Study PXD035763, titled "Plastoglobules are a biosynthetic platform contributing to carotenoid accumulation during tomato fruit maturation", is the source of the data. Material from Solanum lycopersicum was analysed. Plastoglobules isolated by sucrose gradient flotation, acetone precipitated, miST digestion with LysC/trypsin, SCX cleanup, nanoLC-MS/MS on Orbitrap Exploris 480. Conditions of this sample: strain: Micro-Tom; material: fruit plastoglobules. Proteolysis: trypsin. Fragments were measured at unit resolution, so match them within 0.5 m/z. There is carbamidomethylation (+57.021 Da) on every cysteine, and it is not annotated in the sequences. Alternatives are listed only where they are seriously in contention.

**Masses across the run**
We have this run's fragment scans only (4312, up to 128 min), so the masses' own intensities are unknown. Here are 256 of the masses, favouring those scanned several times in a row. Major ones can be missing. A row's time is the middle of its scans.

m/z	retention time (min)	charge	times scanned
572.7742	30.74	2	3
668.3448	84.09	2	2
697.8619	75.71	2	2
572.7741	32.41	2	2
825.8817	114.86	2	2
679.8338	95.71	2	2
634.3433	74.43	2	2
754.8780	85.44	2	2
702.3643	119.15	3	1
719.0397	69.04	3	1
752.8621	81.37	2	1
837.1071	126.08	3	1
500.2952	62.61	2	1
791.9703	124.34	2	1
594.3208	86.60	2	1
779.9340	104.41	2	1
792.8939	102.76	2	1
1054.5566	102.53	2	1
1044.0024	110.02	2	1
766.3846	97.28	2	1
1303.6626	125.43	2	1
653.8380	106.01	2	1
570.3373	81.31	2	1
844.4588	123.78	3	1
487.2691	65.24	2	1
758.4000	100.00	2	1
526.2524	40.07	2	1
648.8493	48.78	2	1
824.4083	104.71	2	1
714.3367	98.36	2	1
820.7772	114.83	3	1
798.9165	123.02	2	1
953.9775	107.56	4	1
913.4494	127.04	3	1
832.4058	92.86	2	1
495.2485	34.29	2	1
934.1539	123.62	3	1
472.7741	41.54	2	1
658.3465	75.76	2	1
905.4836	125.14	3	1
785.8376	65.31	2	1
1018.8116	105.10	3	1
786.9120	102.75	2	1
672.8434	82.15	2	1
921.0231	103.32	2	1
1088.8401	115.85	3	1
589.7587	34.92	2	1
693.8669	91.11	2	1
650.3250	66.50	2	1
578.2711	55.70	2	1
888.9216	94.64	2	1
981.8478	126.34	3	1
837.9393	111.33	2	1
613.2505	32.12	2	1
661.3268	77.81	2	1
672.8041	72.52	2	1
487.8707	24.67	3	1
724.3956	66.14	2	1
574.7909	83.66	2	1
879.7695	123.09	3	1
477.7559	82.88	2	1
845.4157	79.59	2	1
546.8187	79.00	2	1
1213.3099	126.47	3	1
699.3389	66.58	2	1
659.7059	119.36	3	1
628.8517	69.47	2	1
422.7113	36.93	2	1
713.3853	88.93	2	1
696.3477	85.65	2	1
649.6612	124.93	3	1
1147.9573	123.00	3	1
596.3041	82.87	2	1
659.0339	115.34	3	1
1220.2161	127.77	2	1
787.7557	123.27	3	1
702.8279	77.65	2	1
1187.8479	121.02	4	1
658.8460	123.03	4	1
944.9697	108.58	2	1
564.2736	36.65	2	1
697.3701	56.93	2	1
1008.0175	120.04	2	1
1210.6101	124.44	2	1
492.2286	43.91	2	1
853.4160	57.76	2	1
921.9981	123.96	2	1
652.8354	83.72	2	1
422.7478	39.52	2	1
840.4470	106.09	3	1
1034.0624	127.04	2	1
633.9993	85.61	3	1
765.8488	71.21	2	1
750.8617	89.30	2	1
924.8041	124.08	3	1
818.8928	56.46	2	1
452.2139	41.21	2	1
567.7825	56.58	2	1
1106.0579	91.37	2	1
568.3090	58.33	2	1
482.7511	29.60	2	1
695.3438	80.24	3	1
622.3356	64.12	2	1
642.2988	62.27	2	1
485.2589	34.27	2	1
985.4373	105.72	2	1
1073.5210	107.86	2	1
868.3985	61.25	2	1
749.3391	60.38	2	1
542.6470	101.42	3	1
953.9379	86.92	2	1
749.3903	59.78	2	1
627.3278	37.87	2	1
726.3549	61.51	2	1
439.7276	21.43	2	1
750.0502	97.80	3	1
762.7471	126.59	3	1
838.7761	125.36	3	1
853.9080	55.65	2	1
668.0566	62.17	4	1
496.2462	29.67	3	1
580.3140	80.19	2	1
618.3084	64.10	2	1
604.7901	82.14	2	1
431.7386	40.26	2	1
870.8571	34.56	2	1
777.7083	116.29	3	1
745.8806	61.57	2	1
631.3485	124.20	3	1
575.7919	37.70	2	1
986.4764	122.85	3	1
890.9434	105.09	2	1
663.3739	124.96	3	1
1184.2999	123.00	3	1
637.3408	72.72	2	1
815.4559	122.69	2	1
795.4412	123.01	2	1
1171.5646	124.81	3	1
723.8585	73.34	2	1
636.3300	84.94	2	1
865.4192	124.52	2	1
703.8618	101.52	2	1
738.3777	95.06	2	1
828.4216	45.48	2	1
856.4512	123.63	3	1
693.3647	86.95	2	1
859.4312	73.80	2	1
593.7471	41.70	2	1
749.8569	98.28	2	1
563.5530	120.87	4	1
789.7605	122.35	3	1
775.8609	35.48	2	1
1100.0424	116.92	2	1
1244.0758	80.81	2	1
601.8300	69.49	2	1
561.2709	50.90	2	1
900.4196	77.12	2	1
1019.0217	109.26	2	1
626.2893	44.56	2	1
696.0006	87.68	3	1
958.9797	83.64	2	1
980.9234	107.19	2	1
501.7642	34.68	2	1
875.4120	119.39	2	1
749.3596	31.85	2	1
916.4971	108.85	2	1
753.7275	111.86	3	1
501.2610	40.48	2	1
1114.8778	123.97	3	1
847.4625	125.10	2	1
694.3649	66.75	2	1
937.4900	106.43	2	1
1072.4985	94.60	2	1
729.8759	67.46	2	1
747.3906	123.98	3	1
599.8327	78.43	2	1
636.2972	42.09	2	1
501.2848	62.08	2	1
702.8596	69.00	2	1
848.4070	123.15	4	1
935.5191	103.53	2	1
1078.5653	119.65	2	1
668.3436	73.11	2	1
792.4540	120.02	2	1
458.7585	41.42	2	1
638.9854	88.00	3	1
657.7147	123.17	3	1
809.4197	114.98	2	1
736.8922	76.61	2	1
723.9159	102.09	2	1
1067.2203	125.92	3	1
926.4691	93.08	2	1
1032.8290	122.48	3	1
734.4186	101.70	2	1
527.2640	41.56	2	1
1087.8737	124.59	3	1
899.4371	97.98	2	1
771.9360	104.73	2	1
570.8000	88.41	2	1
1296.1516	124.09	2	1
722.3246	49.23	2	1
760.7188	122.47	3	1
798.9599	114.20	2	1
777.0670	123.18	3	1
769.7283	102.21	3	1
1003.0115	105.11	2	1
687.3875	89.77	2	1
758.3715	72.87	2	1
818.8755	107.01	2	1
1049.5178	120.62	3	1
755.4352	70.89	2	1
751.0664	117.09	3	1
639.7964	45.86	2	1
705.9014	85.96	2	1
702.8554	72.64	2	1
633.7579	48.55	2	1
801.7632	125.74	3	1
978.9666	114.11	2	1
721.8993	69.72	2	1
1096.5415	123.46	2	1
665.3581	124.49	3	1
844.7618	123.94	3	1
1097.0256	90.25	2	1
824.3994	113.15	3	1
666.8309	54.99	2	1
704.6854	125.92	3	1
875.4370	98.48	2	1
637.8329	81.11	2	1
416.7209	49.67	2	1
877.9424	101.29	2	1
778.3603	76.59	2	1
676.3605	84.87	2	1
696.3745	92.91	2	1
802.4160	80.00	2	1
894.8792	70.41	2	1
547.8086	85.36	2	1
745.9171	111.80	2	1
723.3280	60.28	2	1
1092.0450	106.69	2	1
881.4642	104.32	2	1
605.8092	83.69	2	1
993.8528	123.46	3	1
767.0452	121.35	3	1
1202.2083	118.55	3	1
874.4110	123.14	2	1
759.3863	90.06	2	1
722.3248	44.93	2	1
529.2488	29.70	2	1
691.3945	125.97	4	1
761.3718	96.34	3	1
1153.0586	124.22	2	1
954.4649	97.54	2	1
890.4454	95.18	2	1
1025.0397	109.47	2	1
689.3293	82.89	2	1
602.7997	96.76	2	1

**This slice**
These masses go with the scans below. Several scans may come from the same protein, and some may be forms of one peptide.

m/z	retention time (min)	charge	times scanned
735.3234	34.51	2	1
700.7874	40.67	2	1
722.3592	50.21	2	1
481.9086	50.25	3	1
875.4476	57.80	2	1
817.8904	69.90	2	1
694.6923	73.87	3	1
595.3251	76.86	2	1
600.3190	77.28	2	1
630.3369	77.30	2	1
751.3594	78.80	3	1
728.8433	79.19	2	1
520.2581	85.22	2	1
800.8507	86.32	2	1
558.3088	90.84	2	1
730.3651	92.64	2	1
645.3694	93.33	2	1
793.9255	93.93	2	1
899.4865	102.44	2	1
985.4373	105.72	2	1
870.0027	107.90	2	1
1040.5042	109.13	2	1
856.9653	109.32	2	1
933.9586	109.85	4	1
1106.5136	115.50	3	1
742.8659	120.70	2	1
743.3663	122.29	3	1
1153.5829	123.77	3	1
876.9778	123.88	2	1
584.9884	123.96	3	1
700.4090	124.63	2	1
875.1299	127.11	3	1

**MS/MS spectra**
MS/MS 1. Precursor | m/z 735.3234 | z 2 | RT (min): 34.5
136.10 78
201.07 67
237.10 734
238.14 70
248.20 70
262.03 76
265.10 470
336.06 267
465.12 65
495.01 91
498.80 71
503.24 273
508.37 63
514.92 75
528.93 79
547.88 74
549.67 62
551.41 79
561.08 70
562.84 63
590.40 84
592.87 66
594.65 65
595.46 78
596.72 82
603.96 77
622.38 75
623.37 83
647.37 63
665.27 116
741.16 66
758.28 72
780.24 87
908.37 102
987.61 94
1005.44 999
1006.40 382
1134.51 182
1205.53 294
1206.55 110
Fragment assignments: 136.10 is immonium Y, 237.10 is a2, 248.20 is y2, 265.10 is b2, 336.06 is b3, 465.12 is b4, 503.24 is y9^2, 551.41 is y5, 647.37 is y6-H2O, 665.27 is y6, 780.24 is y7, 908.37 is y8, 1005.44 is y9, 1134.51 is y10, 1205.53 is y11, 1206.55 is y11 M+1
Possible peptides:
1. TYAEPQDNSSETK - 99%
From: MSP domain-containing protein (LOC101244994, A0A3Q7F490)

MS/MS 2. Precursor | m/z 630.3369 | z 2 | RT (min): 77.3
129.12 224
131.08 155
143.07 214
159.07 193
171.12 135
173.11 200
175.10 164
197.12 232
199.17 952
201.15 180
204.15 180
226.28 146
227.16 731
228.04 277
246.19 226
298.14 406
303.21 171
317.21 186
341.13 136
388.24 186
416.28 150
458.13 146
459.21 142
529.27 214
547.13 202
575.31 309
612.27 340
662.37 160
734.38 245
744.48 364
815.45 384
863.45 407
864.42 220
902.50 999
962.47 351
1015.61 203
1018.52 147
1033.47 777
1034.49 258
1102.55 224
Fragment assignments: 129.12 is y1-H2O, 199.17 is a2, 204.15 is y2, 227.16 is b2, 298.14 is b3, 317.21 is y3, 388.24 is y4, 734.38 is y7, 863.45 is y8, 864.42 is y8 M+1, 962.47 is y9, 1033.47 is y10, 1034.49 is y10 M+1
Possible peptides:
1. LLAVEDCAALGK - 99%
From: a variant or close relative of Phosphatase PP2A regulatory subunit A/Splicing factor 3B subunit 1-like HEAT repeat domain-containing protein (LOC101259540, A0A3Q7GDK7)

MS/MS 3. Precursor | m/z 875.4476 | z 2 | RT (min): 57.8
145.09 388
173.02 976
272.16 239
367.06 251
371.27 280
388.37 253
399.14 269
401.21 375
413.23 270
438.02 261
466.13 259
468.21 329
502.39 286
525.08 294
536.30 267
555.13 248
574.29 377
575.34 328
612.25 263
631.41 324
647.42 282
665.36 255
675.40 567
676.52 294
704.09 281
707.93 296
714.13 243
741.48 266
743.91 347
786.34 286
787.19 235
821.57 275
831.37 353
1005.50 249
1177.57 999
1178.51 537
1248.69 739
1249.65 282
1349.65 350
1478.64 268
Fragment assignments: 145.09 is a2, 173.02 is b2, 272.16 is b3, 371.27 is y3-NH3, 388.37 is y3, 401.21 is b4, 502.39 is b5, 555.13 is b6-H2O, 574.29 is y5, 612.25 is b7-H2O, 675.40 is y6, 676.52 is y6 M+1, 786.34 is y7-NH3, 1005.50 is y9, 1177.57 is y11, 1178.51 is y11 M+1, 1248.69 is y12, 1249.65 is y12 M+1, 1349.65 is y13, 1478.64 is y14
Possible peptides:
1. TAVETAGDTTQTSVQIK - 99%
From: COBRA C-terminal domain-containing protein (LOC101267739, A0A3Q7EES8)

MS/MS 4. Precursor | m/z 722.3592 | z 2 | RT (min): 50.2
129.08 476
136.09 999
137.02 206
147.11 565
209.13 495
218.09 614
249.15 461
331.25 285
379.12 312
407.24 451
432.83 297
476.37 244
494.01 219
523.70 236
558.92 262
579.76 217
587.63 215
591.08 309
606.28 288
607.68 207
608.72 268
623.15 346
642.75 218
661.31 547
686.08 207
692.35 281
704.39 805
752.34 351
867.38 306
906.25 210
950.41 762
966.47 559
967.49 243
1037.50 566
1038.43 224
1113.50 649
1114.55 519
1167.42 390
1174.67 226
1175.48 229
Fragment assignments: 129.08 is y1-H2O, 136.09 is immonium Y, 147.11 is y1, 218.09 is y2, 331.25 is y3, 407.24 is b4, 476.37 is y4-H2O, 587.63 is y10^2, 606.28 is y5-NH3, 623.15 is y11^2 or y5, 692.35 is b7, 752.34 is y6, 867.38 is y7, 950.41 is b9, 966.47 is y8, 967.49 is y8 M+1, 1037.50 is y9, 1038.43 is y9 M+1, 1113.50 is b10, 1114.55 is b10 M+1, 1174.67 is y10
Possible peptides:
1. TPAHAVDEEYIAK - 99%
From: Polyphenol oxidase B, chloroplastic (Q08304)

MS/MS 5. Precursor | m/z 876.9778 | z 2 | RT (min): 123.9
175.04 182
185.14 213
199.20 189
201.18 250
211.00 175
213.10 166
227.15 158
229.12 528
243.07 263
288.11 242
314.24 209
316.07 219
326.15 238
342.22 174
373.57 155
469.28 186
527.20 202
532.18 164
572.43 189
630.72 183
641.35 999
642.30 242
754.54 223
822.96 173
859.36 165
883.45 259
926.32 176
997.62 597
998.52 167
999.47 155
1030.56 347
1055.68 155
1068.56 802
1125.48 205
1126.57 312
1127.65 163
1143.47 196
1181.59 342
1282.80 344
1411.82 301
Fragment assignments: 175.04 is y1, 201.18 is a2, 211.00 is b2-H2O, 229.12 is b2, 288.11 is y2, 314.24 is a3, 342.22 is b3, 527.20 is y5-NH3, 572.43 is b5, 641.35 is y6, 642.30 is y6 M+1, 754.54 is y7, 883.45 is y8, 997.62 is y9, 998.52 is y9 M+1, 1068.56 is y10, 1181.59 is y11, 1282.80 is y12, 1411.82 is y13
Possible peptides:
1. DLLETLANELPQGAIR - 99%
From: FAD-binding domain-containing protein (LOC101247497, A0A3Q7J492)

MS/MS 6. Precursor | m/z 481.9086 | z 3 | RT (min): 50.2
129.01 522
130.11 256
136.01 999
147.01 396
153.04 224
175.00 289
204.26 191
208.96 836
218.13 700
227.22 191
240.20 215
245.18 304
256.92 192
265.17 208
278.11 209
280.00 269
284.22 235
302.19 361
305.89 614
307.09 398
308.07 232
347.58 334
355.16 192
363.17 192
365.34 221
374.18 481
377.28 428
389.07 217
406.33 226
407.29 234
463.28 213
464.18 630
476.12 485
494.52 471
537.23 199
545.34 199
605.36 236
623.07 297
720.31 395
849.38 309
The same neutral mass as scan 4, at another charge and at about the same time. Recurring here: scan 4's b4, y1 and y2.
Fragment assignments: 129.01 is y1-H2O, 136.01 is immonium Y, 147.01 is y1, 204.26 is b4^2, 218.13 is y2, 389.07 is b4-H2O, 407.29 is b4, 494.52 is y4, 623.07 is y11^2 or y5
Possible peptides:
1. TPAHAVDEEYIAK - 90%
From: Polyphenol oxidase B, chloroplastic (Q08304)

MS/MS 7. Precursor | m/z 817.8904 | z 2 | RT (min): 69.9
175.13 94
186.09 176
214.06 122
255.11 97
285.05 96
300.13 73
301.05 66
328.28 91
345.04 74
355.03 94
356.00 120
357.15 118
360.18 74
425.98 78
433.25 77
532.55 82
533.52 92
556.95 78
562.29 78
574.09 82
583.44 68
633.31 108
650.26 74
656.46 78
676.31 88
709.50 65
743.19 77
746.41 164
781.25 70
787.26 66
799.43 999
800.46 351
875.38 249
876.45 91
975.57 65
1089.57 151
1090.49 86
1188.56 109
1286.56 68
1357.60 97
Fragment assignments: 175.13 is y1, 186.09 is a2, 214.06 is b2, 285.05 is b3, 433.25 is y3, 633.31 is y5, 743.19 is b7-NH3, 746.41 is y6, 875.38 is y7, 876.45 is y7 M+1, 1089.57 is y9, 1090.49 is y9 M+1
Possible peptides:
1. NVANM(+15.99)DVELTVEER - 99%
From: 14-3-3 protein 9 (TFT9, P93214)

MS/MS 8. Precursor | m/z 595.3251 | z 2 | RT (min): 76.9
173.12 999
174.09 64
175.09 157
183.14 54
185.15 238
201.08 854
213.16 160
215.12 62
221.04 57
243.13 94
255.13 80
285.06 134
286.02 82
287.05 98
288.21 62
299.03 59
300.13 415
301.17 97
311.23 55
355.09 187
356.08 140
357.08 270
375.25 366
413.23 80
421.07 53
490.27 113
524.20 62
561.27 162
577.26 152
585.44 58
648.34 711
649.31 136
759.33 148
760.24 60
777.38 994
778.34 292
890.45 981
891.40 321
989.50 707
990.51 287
Fragment assignments: 173.12 is a2, 175.09 is y1, 183.14 is b2-H2O, 201.08 is b2, 288.21 is y2, 300.13 is b3, 375.25 is y3, 413.23 is b4, 490.27 is y4, 524.20 is b5-H2O, 561.27 is y5, 648.34 is y6, 649.31 is y6 M+1, 759.33 is y7-H2O, 777.38 is y7, 778.34 is y7 M+1, 890.45 is y8, 891.40 is y8 M+1, 989.50 is y9, 990.51 is y9 M+1
Possible peptides:
1. SIVLESADSLR - 99%
From: FAD-binding domain-containing protein (LOC101247497, A0A3Q7J492)

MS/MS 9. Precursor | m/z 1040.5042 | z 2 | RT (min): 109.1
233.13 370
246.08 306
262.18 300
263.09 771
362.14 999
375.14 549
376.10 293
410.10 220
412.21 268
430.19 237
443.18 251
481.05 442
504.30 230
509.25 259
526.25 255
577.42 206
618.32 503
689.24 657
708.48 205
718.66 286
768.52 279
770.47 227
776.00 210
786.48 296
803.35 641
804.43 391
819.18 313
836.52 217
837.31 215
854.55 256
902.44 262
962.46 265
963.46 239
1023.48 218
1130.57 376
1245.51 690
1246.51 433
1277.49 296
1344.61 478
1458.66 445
Fragment assignments: 262.18 is y2, 263.09 is b2, 362.14 is b3, 375.14 is y3, 504.30 is y4, 509.25 is b4, 618.32 is y5, 689.24 is y6, 708.48 is a6, 786.48 is y14^2, 803.35 is y7, 804.43 is y7 M+1, 902.44 is y8, 1130.57 is y10, 1245.51 is y11, 1246.51 is y11 M+1, 1277.49 is b11, 1344.61 is y12, 1458.66 is y13
Possible peptides:
1. FDVFLNVDNNVNANELDK - 99%
From: Polyphenol oxidase B, chloroplastic (Q08304)

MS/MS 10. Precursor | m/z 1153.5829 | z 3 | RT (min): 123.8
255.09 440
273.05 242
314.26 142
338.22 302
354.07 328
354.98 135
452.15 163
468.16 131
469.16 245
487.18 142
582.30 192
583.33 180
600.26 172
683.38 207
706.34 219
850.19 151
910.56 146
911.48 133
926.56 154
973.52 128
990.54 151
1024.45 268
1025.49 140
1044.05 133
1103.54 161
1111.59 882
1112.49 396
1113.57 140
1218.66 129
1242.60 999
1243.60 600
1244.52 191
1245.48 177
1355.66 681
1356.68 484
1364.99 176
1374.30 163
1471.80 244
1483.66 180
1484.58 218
Fragment assignments: 255.09 is b3-H2O, 273.05 is b3, 338.22 is y2, 354.07 is b4-H2O, 452.15 is y3-NH3, 468.16 is b5-NH3, 469.16 is y3, 582.30 is y4, 600.26 is b6, 683.38 is y5, 910.56 is y7, 1024.45 is y8, 1025.49 is y8 M+1, 1111.59 is y9, 1112.49 is y9 M+1, 1242.60 is y10, 1243.60 is y10 M+1, 1355.66 is y11, 1356.68 is y11 M+1, 1483.66 is y12
Possible peptides:
1. NGTVLDLGSFGDKVETTQLQLMSNNLTLMYR - 90%
From: Polyphenol oxidase B, chloroplastic (Q08304)

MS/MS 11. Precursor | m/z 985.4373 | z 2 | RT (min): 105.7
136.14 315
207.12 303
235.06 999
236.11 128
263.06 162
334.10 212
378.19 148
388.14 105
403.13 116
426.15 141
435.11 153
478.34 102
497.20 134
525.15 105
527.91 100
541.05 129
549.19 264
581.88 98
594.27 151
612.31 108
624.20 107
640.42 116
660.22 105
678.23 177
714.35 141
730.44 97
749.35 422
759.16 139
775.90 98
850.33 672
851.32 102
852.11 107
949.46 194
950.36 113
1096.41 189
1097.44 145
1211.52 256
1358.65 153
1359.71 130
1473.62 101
Fragment assignments: 207.12 is a2, 235.06 is b2, 334.10 is b3, 435.11 is y3, 497.20 is b4, 549.19 is y4, 594.27 is b5-H2O, 612.31 is b5, 660.22 is y5-H2O, 678.23 is y5, 749.35 is y6, 759.16 is b6, 850.33 is y7, 851.32 is y7 M+1, 949.46 is y8, 950.36 is y8 M+1, 1096.41 is y9, 1097.44 is y9 M+1, 1211.52 is y10, 1358.65 is y11, 1359.71 is y11 M+1, 1473.62 is y12
Possible peptides:
1. YAVYDFDFVTAENCQK - 99%
From: ADF-H domain-containing protein (LOC101264752, A0A3Q7HZN7)

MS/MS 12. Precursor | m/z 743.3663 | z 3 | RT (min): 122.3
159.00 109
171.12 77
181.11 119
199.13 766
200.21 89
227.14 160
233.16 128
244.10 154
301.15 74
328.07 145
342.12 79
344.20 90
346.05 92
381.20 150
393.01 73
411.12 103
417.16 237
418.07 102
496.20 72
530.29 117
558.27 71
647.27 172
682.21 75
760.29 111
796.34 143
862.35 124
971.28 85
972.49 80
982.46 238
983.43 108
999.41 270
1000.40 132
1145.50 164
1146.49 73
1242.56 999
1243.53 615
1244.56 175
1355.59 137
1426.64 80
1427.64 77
Fragment assignments: 159.00 is immonium W, 199.13 is a2, 227.14 is b2, 244.10 is y2, 342.12 is b3, 381.20 is y3, 496.20 is y4, 682.21 is y5, 796.34 is y6, 982.46 is y7, 983.43 is y7 M+1, 1145.50 is y8, 1146.49 is y8 M+1, 1242.56 is y9, 1243.53 is y9 M+1, 1355.59 is y10, 1426.64 is y11, 1427.64 is y11 M+1
Possible peptides:
1. LIDDPTFALPYWNWDHPK - 99%
From: Polyphenol oxidase B, chloroplastic (Q08304)

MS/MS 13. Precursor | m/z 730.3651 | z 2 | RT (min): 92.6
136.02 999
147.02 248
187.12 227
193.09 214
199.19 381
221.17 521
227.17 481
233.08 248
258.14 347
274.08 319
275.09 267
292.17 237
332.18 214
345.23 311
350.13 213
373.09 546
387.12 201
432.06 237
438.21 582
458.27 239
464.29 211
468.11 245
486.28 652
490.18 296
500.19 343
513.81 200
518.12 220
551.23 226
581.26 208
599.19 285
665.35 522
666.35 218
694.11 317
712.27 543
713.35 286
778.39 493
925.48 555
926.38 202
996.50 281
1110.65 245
Fragment assignments: 147.02 is y1, 193.09 is a2, 221.17 is b2, 258.14 is y2-NH3, 332.18 is b3-H2O, 350.13 is b3, 438.21 is y3, 464.29 is b4, 518.12 is b5-NH3, 551.23 is y4, 665.35 is y5, 666.35 is y5 M+1, 778.39 is y6, 925.48 is y7, 926.38 is y7 M+1, 996.50 is y8, 1110.65 is y9
Possible peptides:
1. YGENAFLNIYQK - 99%
From: Protein CASP (LOC101266645, A0A3Q7GXD6)

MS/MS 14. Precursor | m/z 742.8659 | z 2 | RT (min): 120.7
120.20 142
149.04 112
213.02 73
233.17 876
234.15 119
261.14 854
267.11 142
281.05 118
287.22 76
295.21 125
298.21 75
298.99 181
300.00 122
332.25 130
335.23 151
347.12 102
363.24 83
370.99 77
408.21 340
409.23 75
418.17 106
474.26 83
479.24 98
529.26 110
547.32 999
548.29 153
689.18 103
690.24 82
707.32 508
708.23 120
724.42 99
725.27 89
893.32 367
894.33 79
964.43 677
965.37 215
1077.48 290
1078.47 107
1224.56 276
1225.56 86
Fragment assignments: 120.20 is immonium F, 233.17 is a2, 234.15 is y2, 261.14 is b2, 335.23 is y3, 408.21 is b3, 409.23 is b3 M+1, 529.26 is y5-H2O, 547.32 is y5, 548.29 is y5 M+1, 707.32 is y6, 708.23 is y6 M+1, 893.32 is y7, 894.33 is y7 M+1, 964.43 is y8, 965.37 is y8 M+1, 1077.48 is y9, 1078.47 is y9 M+1, 1224.56 is y10, 1225.56 is y10 M+1
Possible peptides:
1. IFFIAWCPDTSK - 99%
From: a variant or close relative of ADF-H domain-containing protein (LOC101264752, A0A3Q7HZN7)

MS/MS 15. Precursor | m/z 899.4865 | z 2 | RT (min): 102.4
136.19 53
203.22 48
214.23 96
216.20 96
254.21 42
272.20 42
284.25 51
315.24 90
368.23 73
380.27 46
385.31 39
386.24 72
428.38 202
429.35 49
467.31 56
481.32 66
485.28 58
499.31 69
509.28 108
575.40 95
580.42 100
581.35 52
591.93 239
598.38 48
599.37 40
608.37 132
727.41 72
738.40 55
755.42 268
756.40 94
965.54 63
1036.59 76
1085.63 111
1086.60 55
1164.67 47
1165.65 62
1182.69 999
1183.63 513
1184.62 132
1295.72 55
Fragment assignments: 214.23 is b2, 315.24 is b3, 385.31 is b4-NH3, 428.38 is y4, 429.35 is y4 M+1, 485.28 is b5-H2O, 575.40 is y5, 591.93 is y11^2, 598.38 is b6-H2O, 1085.63 is y10, 1086.60 is y10 M+1, 1164.67 is y11-H2O, 1165.65 is y11-NH3, 1182.69 is y11, 1183.63 is y11 M+1, 1295.72 is y12
Possible peptides:
1. VNTSTLPPANEVFPLAK - 90%
From: Polyphenol oxidase B, chloroplastic (Q08304)

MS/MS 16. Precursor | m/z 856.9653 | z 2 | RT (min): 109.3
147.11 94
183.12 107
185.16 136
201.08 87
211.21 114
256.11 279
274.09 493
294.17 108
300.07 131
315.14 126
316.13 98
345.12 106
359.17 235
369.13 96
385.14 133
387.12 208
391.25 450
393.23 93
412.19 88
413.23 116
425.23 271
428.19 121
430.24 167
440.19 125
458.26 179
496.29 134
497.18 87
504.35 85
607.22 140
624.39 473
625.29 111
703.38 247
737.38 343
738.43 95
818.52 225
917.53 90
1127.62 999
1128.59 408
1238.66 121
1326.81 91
Fragment assignments: 147.11 is y1, 256.11 is b3-H2O, 274.09 is b3, 294.17 is y2, 359.17 is a4, 369.13 is b4-H2O, 387.12 is b4, 391.25 is y3, 430.24 is a5, 440.19 is b5-H2O, 458.26 is b5, 504.35 is y4, 703.38 is y6, 818.52 is y7, 917.53 is y8, 1127.62 is y10, 1128.59 is y10 M+1, 1238.66 is y11-NH3, 1326.81 is y12
Possible peptides:
1. ASDLAQPLVDAQIPFK - 99%
From: UspA domain-containing protein (A0A3Q7HHC0)

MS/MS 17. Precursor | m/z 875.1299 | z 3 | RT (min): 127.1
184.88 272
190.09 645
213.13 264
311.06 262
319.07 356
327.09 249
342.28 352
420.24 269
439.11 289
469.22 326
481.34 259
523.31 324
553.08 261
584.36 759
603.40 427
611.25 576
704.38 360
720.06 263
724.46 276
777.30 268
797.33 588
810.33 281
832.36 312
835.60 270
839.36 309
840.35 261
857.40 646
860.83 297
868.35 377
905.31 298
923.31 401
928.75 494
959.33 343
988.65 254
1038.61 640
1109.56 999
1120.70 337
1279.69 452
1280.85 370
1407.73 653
Fragment assignments: 190.09 is b1, 213.13 is y3^2, 319.07 is b2, 420.24 is b3, 704.38 is y15^2, 797.33 is y7, 810.33 is y17^2, 868.35 is y8, 905.31 is b7, 1038.61 is y10, 1109.56 is y11, 1279.69 is y13, 1280.85 is y13 M+1, 1407.73 is y15
Possible peptides:
1. (+42.01)-M(+15.99)ETEENIVIVGAGIAGLATSLALHR - 99%
From: FAD-binding domain-containing protein (LOC101247497, A0A3Q7J492)

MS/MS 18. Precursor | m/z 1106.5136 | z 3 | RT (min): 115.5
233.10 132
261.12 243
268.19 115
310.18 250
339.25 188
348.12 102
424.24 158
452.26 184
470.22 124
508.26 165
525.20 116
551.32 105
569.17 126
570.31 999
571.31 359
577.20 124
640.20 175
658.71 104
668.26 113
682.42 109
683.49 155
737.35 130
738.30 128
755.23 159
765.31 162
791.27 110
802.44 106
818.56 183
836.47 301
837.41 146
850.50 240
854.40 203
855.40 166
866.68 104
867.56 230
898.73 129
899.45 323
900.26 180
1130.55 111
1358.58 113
Fragment assignments: 268.19 is b3-H2O, 310.18 is y2, 470.22 is b5-H2O, 570.31 is y4, 571.31 is y4 M+1, 683.49 is y5, 737.35 is b8-H2O, 836.47 is b9-H2O, 837.41 is b9-H2O M+1, 850.50 is y14^2, 854.40 is b9, 899.45 is y7, 900.26 is y7 M+1, 1358.58 is y11
Possible peptides:
1. ATISDGPLVPYSCCPPPM(+15.99)PTNFDTIPYYK - 90%
From: Polyphenol oxidase B, chloroplastic (Q08304)

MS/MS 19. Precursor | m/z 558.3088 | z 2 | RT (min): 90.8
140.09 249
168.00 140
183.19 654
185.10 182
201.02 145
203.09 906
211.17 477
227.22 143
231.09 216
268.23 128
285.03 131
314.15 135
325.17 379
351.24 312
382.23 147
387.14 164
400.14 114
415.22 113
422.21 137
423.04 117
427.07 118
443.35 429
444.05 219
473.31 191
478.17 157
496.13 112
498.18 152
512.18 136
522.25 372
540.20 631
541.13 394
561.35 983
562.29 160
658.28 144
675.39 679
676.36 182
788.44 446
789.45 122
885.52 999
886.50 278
Fragment assignments: 203.09 is a2, 231.09 is b2, 351.24 is y3, 443.35 is y8^2, 561.35 is y5, 562.29 is y5 M+1, 675.39 is y6, 676.36 is y6 M+1, 788.44 is y7, 789.45 is y7 M+1, 885.52 is y8, 886.50 is y8 M+1
Possible peptides:
1. TEPLNPLGFK - 99%
From: Polyphenol oxidase B, chloroplastic (Q08304)

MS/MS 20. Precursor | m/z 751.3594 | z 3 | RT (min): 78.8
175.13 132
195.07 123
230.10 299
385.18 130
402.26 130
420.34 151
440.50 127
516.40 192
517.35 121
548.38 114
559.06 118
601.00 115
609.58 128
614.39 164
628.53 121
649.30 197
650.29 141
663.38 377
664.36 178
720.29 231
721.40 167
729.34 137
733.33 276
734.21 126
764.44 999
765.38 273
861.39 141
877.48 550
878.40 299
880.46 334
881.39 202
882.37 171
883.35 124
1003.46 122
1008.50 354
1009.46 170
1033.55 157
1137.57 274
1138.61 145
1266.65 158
Fragment assignments: 175.13 is y1, 230.10 is b2, 385.18 is y3-NH3, 402.26 is y3, 516.40 is y4, 663.38 is y5, 664.36 is y5 M+1, 729.34 is b6, 764.44 is y6, 765.38 is y6 M+1, 877.48 is y7, 878.40 is y7 M+1, 1003.46 is y16-NH3^2 or y16-H2O^2, 1008.50 is y8, 1009.46 is y8 M+1, 1137.57 is y9, 1138.61 is y9 M+1, 1266.65 is y10
Possible peptides:
1. TQQEKNEQEEMLTFNNIR - 99%
From: Polyphenol oxidase B, chloroplastic (Q08304)

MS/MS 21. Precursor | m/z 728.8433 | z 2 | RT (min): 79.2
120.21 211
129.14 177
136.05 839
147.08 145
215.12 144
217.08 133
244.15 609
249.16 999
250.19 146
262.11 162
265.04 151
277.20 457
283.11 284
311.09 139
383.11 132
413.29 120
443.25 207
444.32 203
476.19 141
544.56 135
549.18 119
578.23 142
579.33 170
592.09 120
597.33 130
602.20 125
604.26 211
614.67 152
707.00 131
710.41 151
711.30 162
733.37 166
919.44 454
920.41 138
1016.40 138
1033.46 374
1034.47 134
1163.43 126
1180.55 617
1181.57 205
Fragment assignments: 120.21 is immonium F, 129.14 is y1-H2O, 136.05 is immonium Y, 147.08 is y1, 244.15 is y2, 249.16 is a2, 277.20 is b2, 444.32 is y4, 578.23 is b5-NH3, 604.26 is y5, 733.37 is y6, 919.44 is y8, 920.41 is y8 M+1, 1016.40 is y9-NH3, 1033.46 is y9, 1034.47 is y9 M+1, 1163.43 is y10-NH3, 1180.55 is y10, 1181.57 is y10 M+1
Possible peptides:
1. LYFNGEECSLPK - 99%
From: COBRA C-terminal domain-containing protein (LOC101267739, A0A3Q7EES8)

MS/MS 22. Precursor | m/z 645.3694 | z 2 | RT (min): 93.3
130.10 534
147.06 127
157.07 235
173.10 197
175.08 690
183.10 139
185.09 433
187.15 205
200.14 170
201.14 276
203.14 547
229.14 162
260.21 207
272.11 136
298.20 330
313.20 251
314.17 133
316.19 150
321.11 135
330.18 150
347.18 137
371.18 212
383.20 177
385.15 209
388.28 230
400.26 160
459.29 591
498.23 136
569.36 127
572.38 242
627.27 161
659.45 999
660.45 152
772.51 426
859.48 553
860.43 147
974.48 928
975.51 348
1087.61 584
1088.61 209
Fragment assignments: 130.10 is y1-NH3, 147.06 is y1, 175.08 is a2, 185.09 is b2-H2O, 203.14 is b2, 260.21 is y2, 298.20 is b3-H2O, 316.19 is b3, 330.18 is y6^2, 371.18 is y3-NH3, 388.28 is y3, 459.29 is y4, 572.38 is y5, 659.45 is y6, 660.45 is y6 M+1, 772.51 is y7, 859.48 is y8, 860.43 is y8 M+1, 974.48 is y9, 975.51 is y9 M+1, 1087.61 is y10, 1088.61 is y10 M+1
Possible peptides:
1. TTLDSISIAQLK - 99%
From: FAD-binding domain-containing protein (LOC101247497, A0A3Q7J492)

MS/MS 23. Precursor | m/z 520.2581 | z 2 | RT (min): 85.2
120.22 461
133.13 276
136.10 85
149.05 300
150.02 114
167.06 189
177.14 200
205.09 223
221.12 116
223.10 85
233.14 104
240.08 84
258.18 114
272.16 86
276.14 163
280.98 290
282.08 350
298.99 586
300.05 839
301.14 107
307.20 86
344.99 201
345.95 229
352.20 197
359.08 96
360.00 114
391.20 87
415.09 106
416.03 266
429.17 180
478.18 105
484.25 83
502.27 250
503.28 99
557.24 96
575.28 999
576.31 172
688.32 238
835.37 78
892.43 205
Fragment assignments: 177.14 is a2, 205.09 is b2, 258.18 is y2-H2O, 276.14 is y2, 352.20 is b3, 391.20 is y3, 478.18 is y4, 557.24 is y5-H2O, 575.28 is y5, 576.31 is y5 M+1, 688.32 is y6, 835.37 is y7, 892.43 is y8
Possible peptides:
1. FGFLPSDEK - 99%
From: FAD-binding domain-containing protein (LOC101247497, A0A3Q7J492)

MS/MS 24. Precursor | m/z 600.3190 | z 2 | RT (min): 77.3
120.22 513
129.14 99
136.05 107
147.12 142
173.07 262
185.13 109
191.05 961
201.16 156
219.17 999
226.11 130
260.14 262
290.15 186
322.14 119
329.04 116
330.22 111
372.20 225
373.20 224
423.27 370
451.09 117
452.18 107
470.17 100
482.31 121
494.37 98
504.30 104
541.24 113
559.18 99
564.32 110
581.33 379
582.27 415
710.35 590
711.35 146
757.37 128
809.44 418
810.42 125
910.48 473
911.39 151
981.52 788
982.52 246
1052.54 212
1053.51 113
Fragment assignments: 129.14 is y1-H2O, 136.05 is immonium Y, 147.12 is y1, 191.05 is a2, 201.16 is b2-H2O, 219.17 is b2, 260.14 is y2, 290.15 is b3, 423.27 is y3, 482.31 is y9-H2O^2, 494.37 is y4, 564.32 is y5-NH3, 581.33 is y5, 710.35 is y6, 711.35 is y6 M+1, 809.44 is y7, 810.42 is y7 M+1, 910.48 is y8, 911.39 is y8 M+1, 981.52 is y9, 982.52 is y9 M+1, 1052.54 is y10
Possible peptides:
1. FAATVESAYLK - 99%
From: Phosphatase PP2A regulatory subunit A/Splicing factor 3B subunit 1-like HEAT repeat domain-containing protein (LOC101259540, A0A3Q7GDK7)

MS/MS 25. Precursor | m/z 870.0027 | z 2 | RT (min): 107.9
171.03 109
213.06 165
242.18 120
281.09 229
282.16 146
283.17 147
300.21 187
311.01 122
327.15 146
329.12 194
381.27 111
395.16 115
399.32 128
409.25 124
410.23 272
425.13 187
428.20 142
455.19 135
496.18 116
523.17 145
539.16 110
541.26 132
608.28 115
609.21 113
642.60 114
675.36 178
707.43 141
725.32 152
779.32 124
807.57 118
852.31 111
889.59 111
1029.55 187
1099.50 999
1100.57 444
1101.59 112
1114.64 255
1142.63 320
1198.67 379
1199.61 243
Fragment assignments: 213.06 is b2, 410.23 is b4-H2O, 428.20 is b4, 523.17 is b5-H2O, 541.26 is b5, 675.36 is y6, 1099.50 is y10, 1100.57 is y10 M+1, 1198.67 is y11, 1199.61 is y11 M+1
Possible peptides:
1. VLQSLVPIVDNSVVEK - 90%
From: Phosphatase PP2A regulatory subunit A/Splicing factor 3B subunit 1-like HEAT repeat domain-containing protein (LOC101259540, A0A3Q7GDK7)

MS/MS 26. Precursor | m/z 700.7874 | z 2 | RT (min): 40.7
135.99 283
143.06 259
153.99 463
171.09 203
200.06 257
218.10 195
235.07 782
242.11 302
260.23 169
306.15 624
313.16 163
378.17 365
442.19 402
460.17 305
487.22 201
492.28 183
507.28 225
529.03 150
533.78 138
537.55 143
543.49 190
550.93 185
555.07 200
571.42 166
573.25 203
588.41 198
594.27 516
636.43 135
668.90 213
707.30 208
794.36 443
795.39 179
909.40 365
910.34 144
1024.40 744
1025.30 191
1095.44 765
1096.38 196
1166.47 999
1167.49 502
Fragment assignments: 200.06 is y2-H2O, 218.10 is y2, 235.07 is b2, 306.15 is b3, 378.17 is y3, 492.28 is b5, 507.28 is y4, 594.27 is y5, 707.30 is y6, 794.36 is y7, 795.39 is y7 M+1, 909.40 is y8, 910.34 is y8 M+1, 1024.40 is y9, 1025.30 is y9 M+1, 1095.44 is y10, 1096.38 is y10 M+1, 1166.47 is y11, 1167.49 is y11 M+1
Possible peptides:
1. SM(+15.99)AADDSLSECAK - 99%
From: Uncharacterized protein (A0A3Q7GUA9)

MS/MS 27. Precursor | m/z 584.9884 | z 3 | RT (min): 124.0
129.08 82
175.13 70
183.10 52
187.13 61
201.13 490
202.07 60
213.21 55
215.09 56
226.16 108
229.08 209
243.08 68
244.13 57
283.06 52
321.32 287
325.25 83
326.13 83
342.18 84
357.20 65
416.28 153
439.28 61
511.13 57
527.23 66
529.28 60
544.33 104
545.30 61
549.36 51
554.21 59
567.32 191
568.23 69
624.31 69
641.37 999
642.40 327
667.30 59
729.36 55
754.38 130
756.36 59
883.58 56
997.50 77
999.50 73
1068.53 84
The same neutral mass as scan 5, at another charge and at about the same time. Recurring here: that scan's b2, b3, y1, y6, y7, y8, y9 and y10.
Fragment assignments: 175.13 is y1, 201.13 is a2, 229.08 is b2, 321.32 is y6^2, 342.18 is b3, 416.28 is y4, 527.23 is y5-NH3, 544.33 is y5, 554.21 is b5-H2O, 624.31 is y6-NH3, 641.37 is y6, 642.40 is y6 M+1, 667.30 is b6-H2O, 754.38 is y7, 756.36 is b7, 883.58 is y8, 997.50 is y9, 999.50 is b9, 1068.53 is y10
Possible peptides:
1. DLLETLANELPQGAIR - 99%
From: FAD-binding domain-containing protein (LOC101247497, A0A3Q7J492)

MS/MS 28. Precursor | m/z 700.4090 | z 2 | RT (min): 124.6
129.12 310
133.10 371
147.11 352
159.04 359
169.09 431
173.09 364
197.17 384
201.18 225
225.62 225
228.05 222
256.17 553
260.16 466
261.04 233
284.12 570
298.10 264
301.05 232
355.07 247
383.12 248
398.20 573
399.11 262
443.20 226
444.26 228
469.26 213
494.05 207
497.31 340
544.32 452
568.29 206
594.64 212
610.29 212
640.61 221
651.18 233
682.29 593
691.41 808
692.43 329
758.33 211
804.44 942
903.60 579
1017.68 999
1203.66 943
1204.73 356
Fragment assignments: 129.12 is y1-H2O, 147.11 is y1, 159.04 is immonium W, 169.09 is a2, 197.17 is b2, 260.16 is y2, 355.07 is a3, 383.12 is b3, 469.26 is a4 or y4-H2O, 497.31 is b4, 544.32 is y5, 568.29 is a5, 651.18 is y11^2, 804.44 is y7, 903.60 is y8, 1017.68 is y9, 1203.66 is y10, 1204.73 is y10 M+1
Possible peptides:
1. VPWNVLFGNILK - 99%
From: FAD-binding domain-containing protein (LOC101247497, A0A3Q7J492)

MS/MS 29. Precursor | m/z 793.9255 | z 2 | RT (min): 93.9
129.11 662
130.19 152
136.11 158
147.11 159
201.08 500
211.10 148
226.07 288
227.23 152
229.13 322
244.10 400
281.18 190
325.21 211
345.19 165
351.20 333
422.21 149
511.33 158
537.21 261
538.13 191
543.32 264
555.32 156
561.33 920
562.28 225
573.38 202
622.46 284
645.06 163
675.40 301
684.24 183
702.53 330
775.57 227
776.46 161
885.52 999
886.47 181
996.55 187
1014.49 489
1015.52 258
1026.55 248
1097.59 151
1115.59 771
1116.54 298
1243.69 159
Relative to scan 19, this peptide measures about 471.23 Da heavier. The peaks in common include scan 19's y3, y5, y6 and y8. Moved by the same mass: scan 19's b2 to 702.53 (b6 here).
Fragment assignments: 129.11 is y1-H2O, 147.11 is y1, 201.08 is a2, 211.10 is b2-H2O, 229.13 is b2, 351.20 is y3, 543.32 is y5-H2O, 555.32 is b5-H2O, 561.33 is y5, 562.28 is y5 M+1, 573.38 is b5, 622.46 is y11^2, 675.40 is y6, 684.24 is b6-H2O, 702.53 is b6, 885.52 is y8, 886.47 is y8 M+1, 996.55 is y9-H2O, 1014.49 is y9, 1015.52 is y9 M+1, 1026.55 is b9, 1097.59 is y10-H2O, 1115.59 is y10, 1116.54 is y10 M+1, 1243.69 is y11
Possible peptides:
1. DLDKTEPLNPLGFK - 99%
From: Polyphenol oxidase B, chloroplastic (Q08304)

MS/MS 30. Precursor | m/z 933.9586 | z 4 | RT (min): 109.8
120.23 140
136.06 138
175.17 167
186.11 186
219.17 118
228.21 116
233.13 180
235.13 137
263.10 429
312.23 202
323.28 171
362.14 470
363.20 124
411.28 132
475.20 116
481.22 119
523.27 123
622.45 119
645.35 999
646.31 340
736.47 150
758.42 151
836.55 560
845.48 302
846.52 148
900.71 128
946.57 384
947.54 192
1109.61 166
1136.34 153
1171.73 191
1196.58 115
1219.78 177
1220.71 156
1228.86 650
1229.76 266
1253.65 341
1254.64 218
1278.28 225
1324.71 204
Fragment assignments: 136.06 is immonium Y, 175.17 is y1, 235.13 is a2, 263.10 is b2, 312.23 is y2, 323.28 is y5^2, 362.14 is b3, 363.20 is b3 M+1, 411.28 is y3, 481.22 is a4, 622.45 is b5, 645.35 is y5, 646.31 is y5 M+1, 736.47 is b6 or y13^2, 758.42 is y6, 836.55 is y15^2, 845.48 is y7, 846.52 is y7 M+1, 900.71 is y16^2, 946.57 is y8, 947.54 is y8 M+1, 1109.61 is y9, 1136.34 is y20^2, 1171.73 is y21^2, 1196.58 is y10, 1219.78 is y22-H2O^2, 1228.86 is y22^2, 1253.65 is y11, 1254.64 is y11 M+1, 1278.28 is y23^2, 1324.71 is y12
Possible peptides:
1. FDVFLNVDNNVNANELDKAEFAGSYTSLPHVHR - 99%
From: Polyphenol oxidase B, chloroplastic (Q08304)

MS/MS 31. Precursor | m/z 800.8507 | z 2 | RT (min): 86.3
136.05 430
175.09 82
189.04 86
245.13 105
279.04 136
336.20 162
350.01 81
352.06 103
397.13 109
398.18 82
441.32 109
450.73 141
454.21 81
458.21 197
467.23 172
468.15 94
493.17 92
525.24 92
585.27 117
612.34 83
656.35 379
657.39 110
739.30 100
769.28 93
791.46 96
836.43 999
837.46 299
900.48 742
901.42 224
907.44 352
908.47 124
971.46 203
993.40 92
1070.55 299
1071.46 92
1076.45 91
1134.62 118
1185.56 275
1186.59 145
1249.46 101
Fragment assignments: 136.05 is immonium Y, 175.09 is y1, 189.04 is b2, 352.06 is b3, 450.73 is y7^2, 458.21 is y3, 467.23 is b4, 612.34 is b5-H2O, 656.35 is y5, 657.39 is y5 M+1, 900.48 is y7, 901.42 is y7 M+1, 971.46 is y8, 1134.62 is y9, 1249.46 is y10
Possible peptides:
1. MGYDYAPM(+15.99)PTPWR - 99%
From: Polyphenol oxidase B, chloroplastic (Q08304)

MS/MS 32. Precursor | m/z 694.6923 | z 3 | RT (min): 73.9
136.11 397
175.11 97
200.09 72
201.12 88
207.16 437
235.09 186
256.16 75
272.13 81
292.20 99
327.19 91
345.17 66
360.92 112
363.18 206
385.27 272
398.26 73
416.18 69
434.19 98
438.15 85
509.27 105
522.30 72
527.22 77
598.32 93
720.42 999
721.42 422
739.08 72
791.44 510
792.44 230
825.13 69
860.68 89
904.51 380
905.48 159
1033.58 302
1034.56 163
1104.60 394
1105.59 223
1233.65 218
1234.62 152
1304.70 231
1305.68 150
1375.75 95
Fragment assignments: 136.11 is immonium Y, 175.11 is y1, 207.16 is a2, 235.09 is b2, 345.17 is b3-H2O, 360.92 is y6^2, 363.18 is b3, 385.27 is y3, 416.18 is b4-H2O, 434.19 is b4, 522.30 is y4, 720.42 is y6, 721.42 is y6 M+1, 739.08 is y14^2, 791.44 is y7, 792.44 is y7 M+1, 825.13 is y16^2, 860.68 is y17^2, 904.51 is y8, 905.48 is y8 M+1, 1033.58 is y9, 1034.56 is y9 M+1, 1104.60 is y10, 1105.59 is y10 M+1, 1233.65 is y11, 1234.62 is y11 M+1, 1304.70 is y12, 1305.68 is y12 M+1, 1375.75 is y13
Possible peptides:
1. AYQAATTAAEAELAPTHPIR - 99%
From: 14-3-3 protein 9 (TFT9, P93214)

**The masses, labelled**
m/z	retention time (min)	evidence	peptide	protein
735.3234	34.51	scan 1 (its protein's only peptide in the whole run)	TYAEPQDNSSETK	MSP domain-containing protein (A0A3Q7F490) (rests on one peptide)
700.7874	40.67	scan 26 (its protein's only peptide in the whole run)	SM(+15.99)AADDSLSECAK	Uncharacterized protein (A0A3Q7GUA9) (rests on one peptide)
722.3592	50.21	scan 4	TPAHAVDEEYIAK	Polyphenol oxidase B, chloroplastic (Q08304)
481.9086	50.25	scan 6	TPAHAVDEEYIAK	Polyphenol oxidase B, chloroplastic (Q08304)
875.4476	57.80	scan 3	TAVETAGDTTQTSVQIK	COBRA C-terminal domain-containing protein (A0A3Q7EES8)
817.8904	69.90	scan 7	NVANM(+15.99)DVELTVEER	TFT9
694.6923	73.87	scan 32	AYQAATTAAEAELAPTHPIR	TFT9
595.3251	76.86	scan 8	SIVLESADSLR	FAD-binding domain-containing protein (A0A3Q7J492)
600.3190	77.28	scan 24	FAATVESAYLK	Phosphatase PP2A regulatory subunit A/Splicing factor 3B subunit 1-like HEAT repeat domain-containing protein (A0A3Q7GDK7)
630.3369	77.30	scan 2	LLAVEDCAALGK	a variant or close relative of Phosphatase PP2A regulatory subunit A/Splicing factor 3B subunit 1-like HEAT repeat domain-containing protein (A0A3Q7GDK7)
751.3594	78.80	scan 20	TQQEKNEQEEMLTFNNIR	Polyphenol oxidase B, chloroplastic (Q08304)
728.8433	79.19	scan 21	LYFNGEECSLPK	COBRA C-terminal domain-containing protein (A0A3Q7EES8)
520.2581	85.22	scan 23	FGFLPSDEK	FAD-binding domain-containing protein (A0A3Q7J492)
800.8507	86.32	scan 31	MGYDYAPM(+15.99)PTPWR	Polyphenol oxidase B, chloroplastic (Q08304)
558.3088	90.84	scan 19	TEPLNPLGFK	Polyphenol oxidase B, chloroplastic (Q08304)
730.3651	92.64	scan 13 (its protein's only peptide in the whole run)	YGENAFLNIYQK	Protein CASP (A0A3Q7GXD6) (rests on one peptide)
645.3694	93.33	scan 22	TTLDSISIAQLK	FAD-binding domain-containing protein (A0A3Q7J492)
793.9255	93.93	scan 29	DLDKTEPLNPLGFK	Polyphenol oxidase B, chloroplastic (Q08304)
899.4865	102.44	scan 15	VNTSTLPPANEVFPLAK	Polyphenol oxidase B, chloroplastic (Q08304)
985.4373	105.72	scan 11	YAVYDFDFVTAENCQK	ADF-H domain-containing protein (A0A3Q7HZN7)
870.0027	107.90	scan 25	VLQSLVPIVDNSVVEK	Phosphatase PP2A regulatory subunit A/Splicing factor 3B subunit 1-like HEAT repeat domain-containing protein (A0A3Q7GDK7)
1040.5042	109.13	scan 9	FDVFLNVDNNVNANELDK	Polyphenol oxidase B, chloroplastic (Q08304)
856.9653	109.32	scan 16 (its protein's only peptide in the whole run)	ASDLAQPLVDAQIPFK	UspA domain-containing protein (A0A3Q7HHC0) (rests on one peptide)
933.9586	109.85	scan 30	FDVFLNVDNNVNANELDKAEFAGSYTSLPHVHR	Polyphenol oxidase B, chloroplastic (Q08304)
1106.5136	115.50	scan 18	ATISDGPLVPYSCCPPPM(+15.99)PTNFDTIPYYK	Polyphenol oxidase B, chloroplastic (Q08304)
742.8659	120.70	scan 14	IFFIAWCPDTSK	a variant or close relative of ADF-H domain-containing protein (A0A3Q7HZN7)
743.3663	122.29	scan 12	LIDDPTFALPYWNWDHPK	Polyphenol oxidase B, chloroplastic (Q08304)
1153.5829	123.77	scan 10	NGTVLDLGSFGDKVETTQLQLMSNNLTLMYR	Polyphenol oxidase B, chloroplastic (Q08304)
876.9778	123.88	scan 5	DLLETLANELPQGAIR	FAD-binding domain-containing protein (A0A3Q7J492)
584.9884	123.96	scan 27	DLLETLANELPQGAIR	FAD-binding domain-containing protein (A0A3Q7J492)
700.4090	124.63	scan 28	VPWNVLFGNILK	FAD-binding domain-containing protein (A0A3Q7J492)
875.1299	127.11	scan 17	(+42.01)-M(+15.99)ETEENIVIVGAGIAGLATSLALHR	FAD-binding domain-containing protein (A0A3Q7J492)

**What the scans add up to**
- Scans 2, 24 and 25: 3 peptides of Phosphatase PP2A regulatory subunit A/Splicing factor 3B subunit 1-like HEAT repeat domain-containing protein (LOC101259540, A0A3Q7GDK7) or of its close relatives.
- Scans 3 and 21: 2 peptides of COBRA C-terminal domain-containing protein (LOC101267739, A0A3Q7EES8). These scans cover residues 125-141 and 606-617 of its 648 residues.
- Scans 4, 6, 9, 10, 12, 15, 18, 19, 20, 29, 30 and 31: 11 peptides of Polyphenol oxidase B, chloroplastic (Q08304). These scans cover residues 101-129, 140-152, 162-175, 222-239, 265-295, 424-436, 449-465, 482-499 and 508-540 of its 596 residues.
- Scans 5, 8, 17, 22, 23, 27 and 28: 6 peptides of FAD-binding domain-containing protein (LOC101247497, A0A3Q7J492). These scans cover residues 1-25, 30-40, 108-123, 206-214, 262-273 and 276-287 of its 407 residues.
- Scans 7 and 32: 2 peptides of 14-3-3 protein 9 (TFT9, P93214). These scans cover residues 32-45 and 154-173 of its 261 residues.
- Scans 11 and 14: 2 peptides of ADF-H domain-containing protein (LOC101264752, A0A3Q7HZN7) or of its close relatives.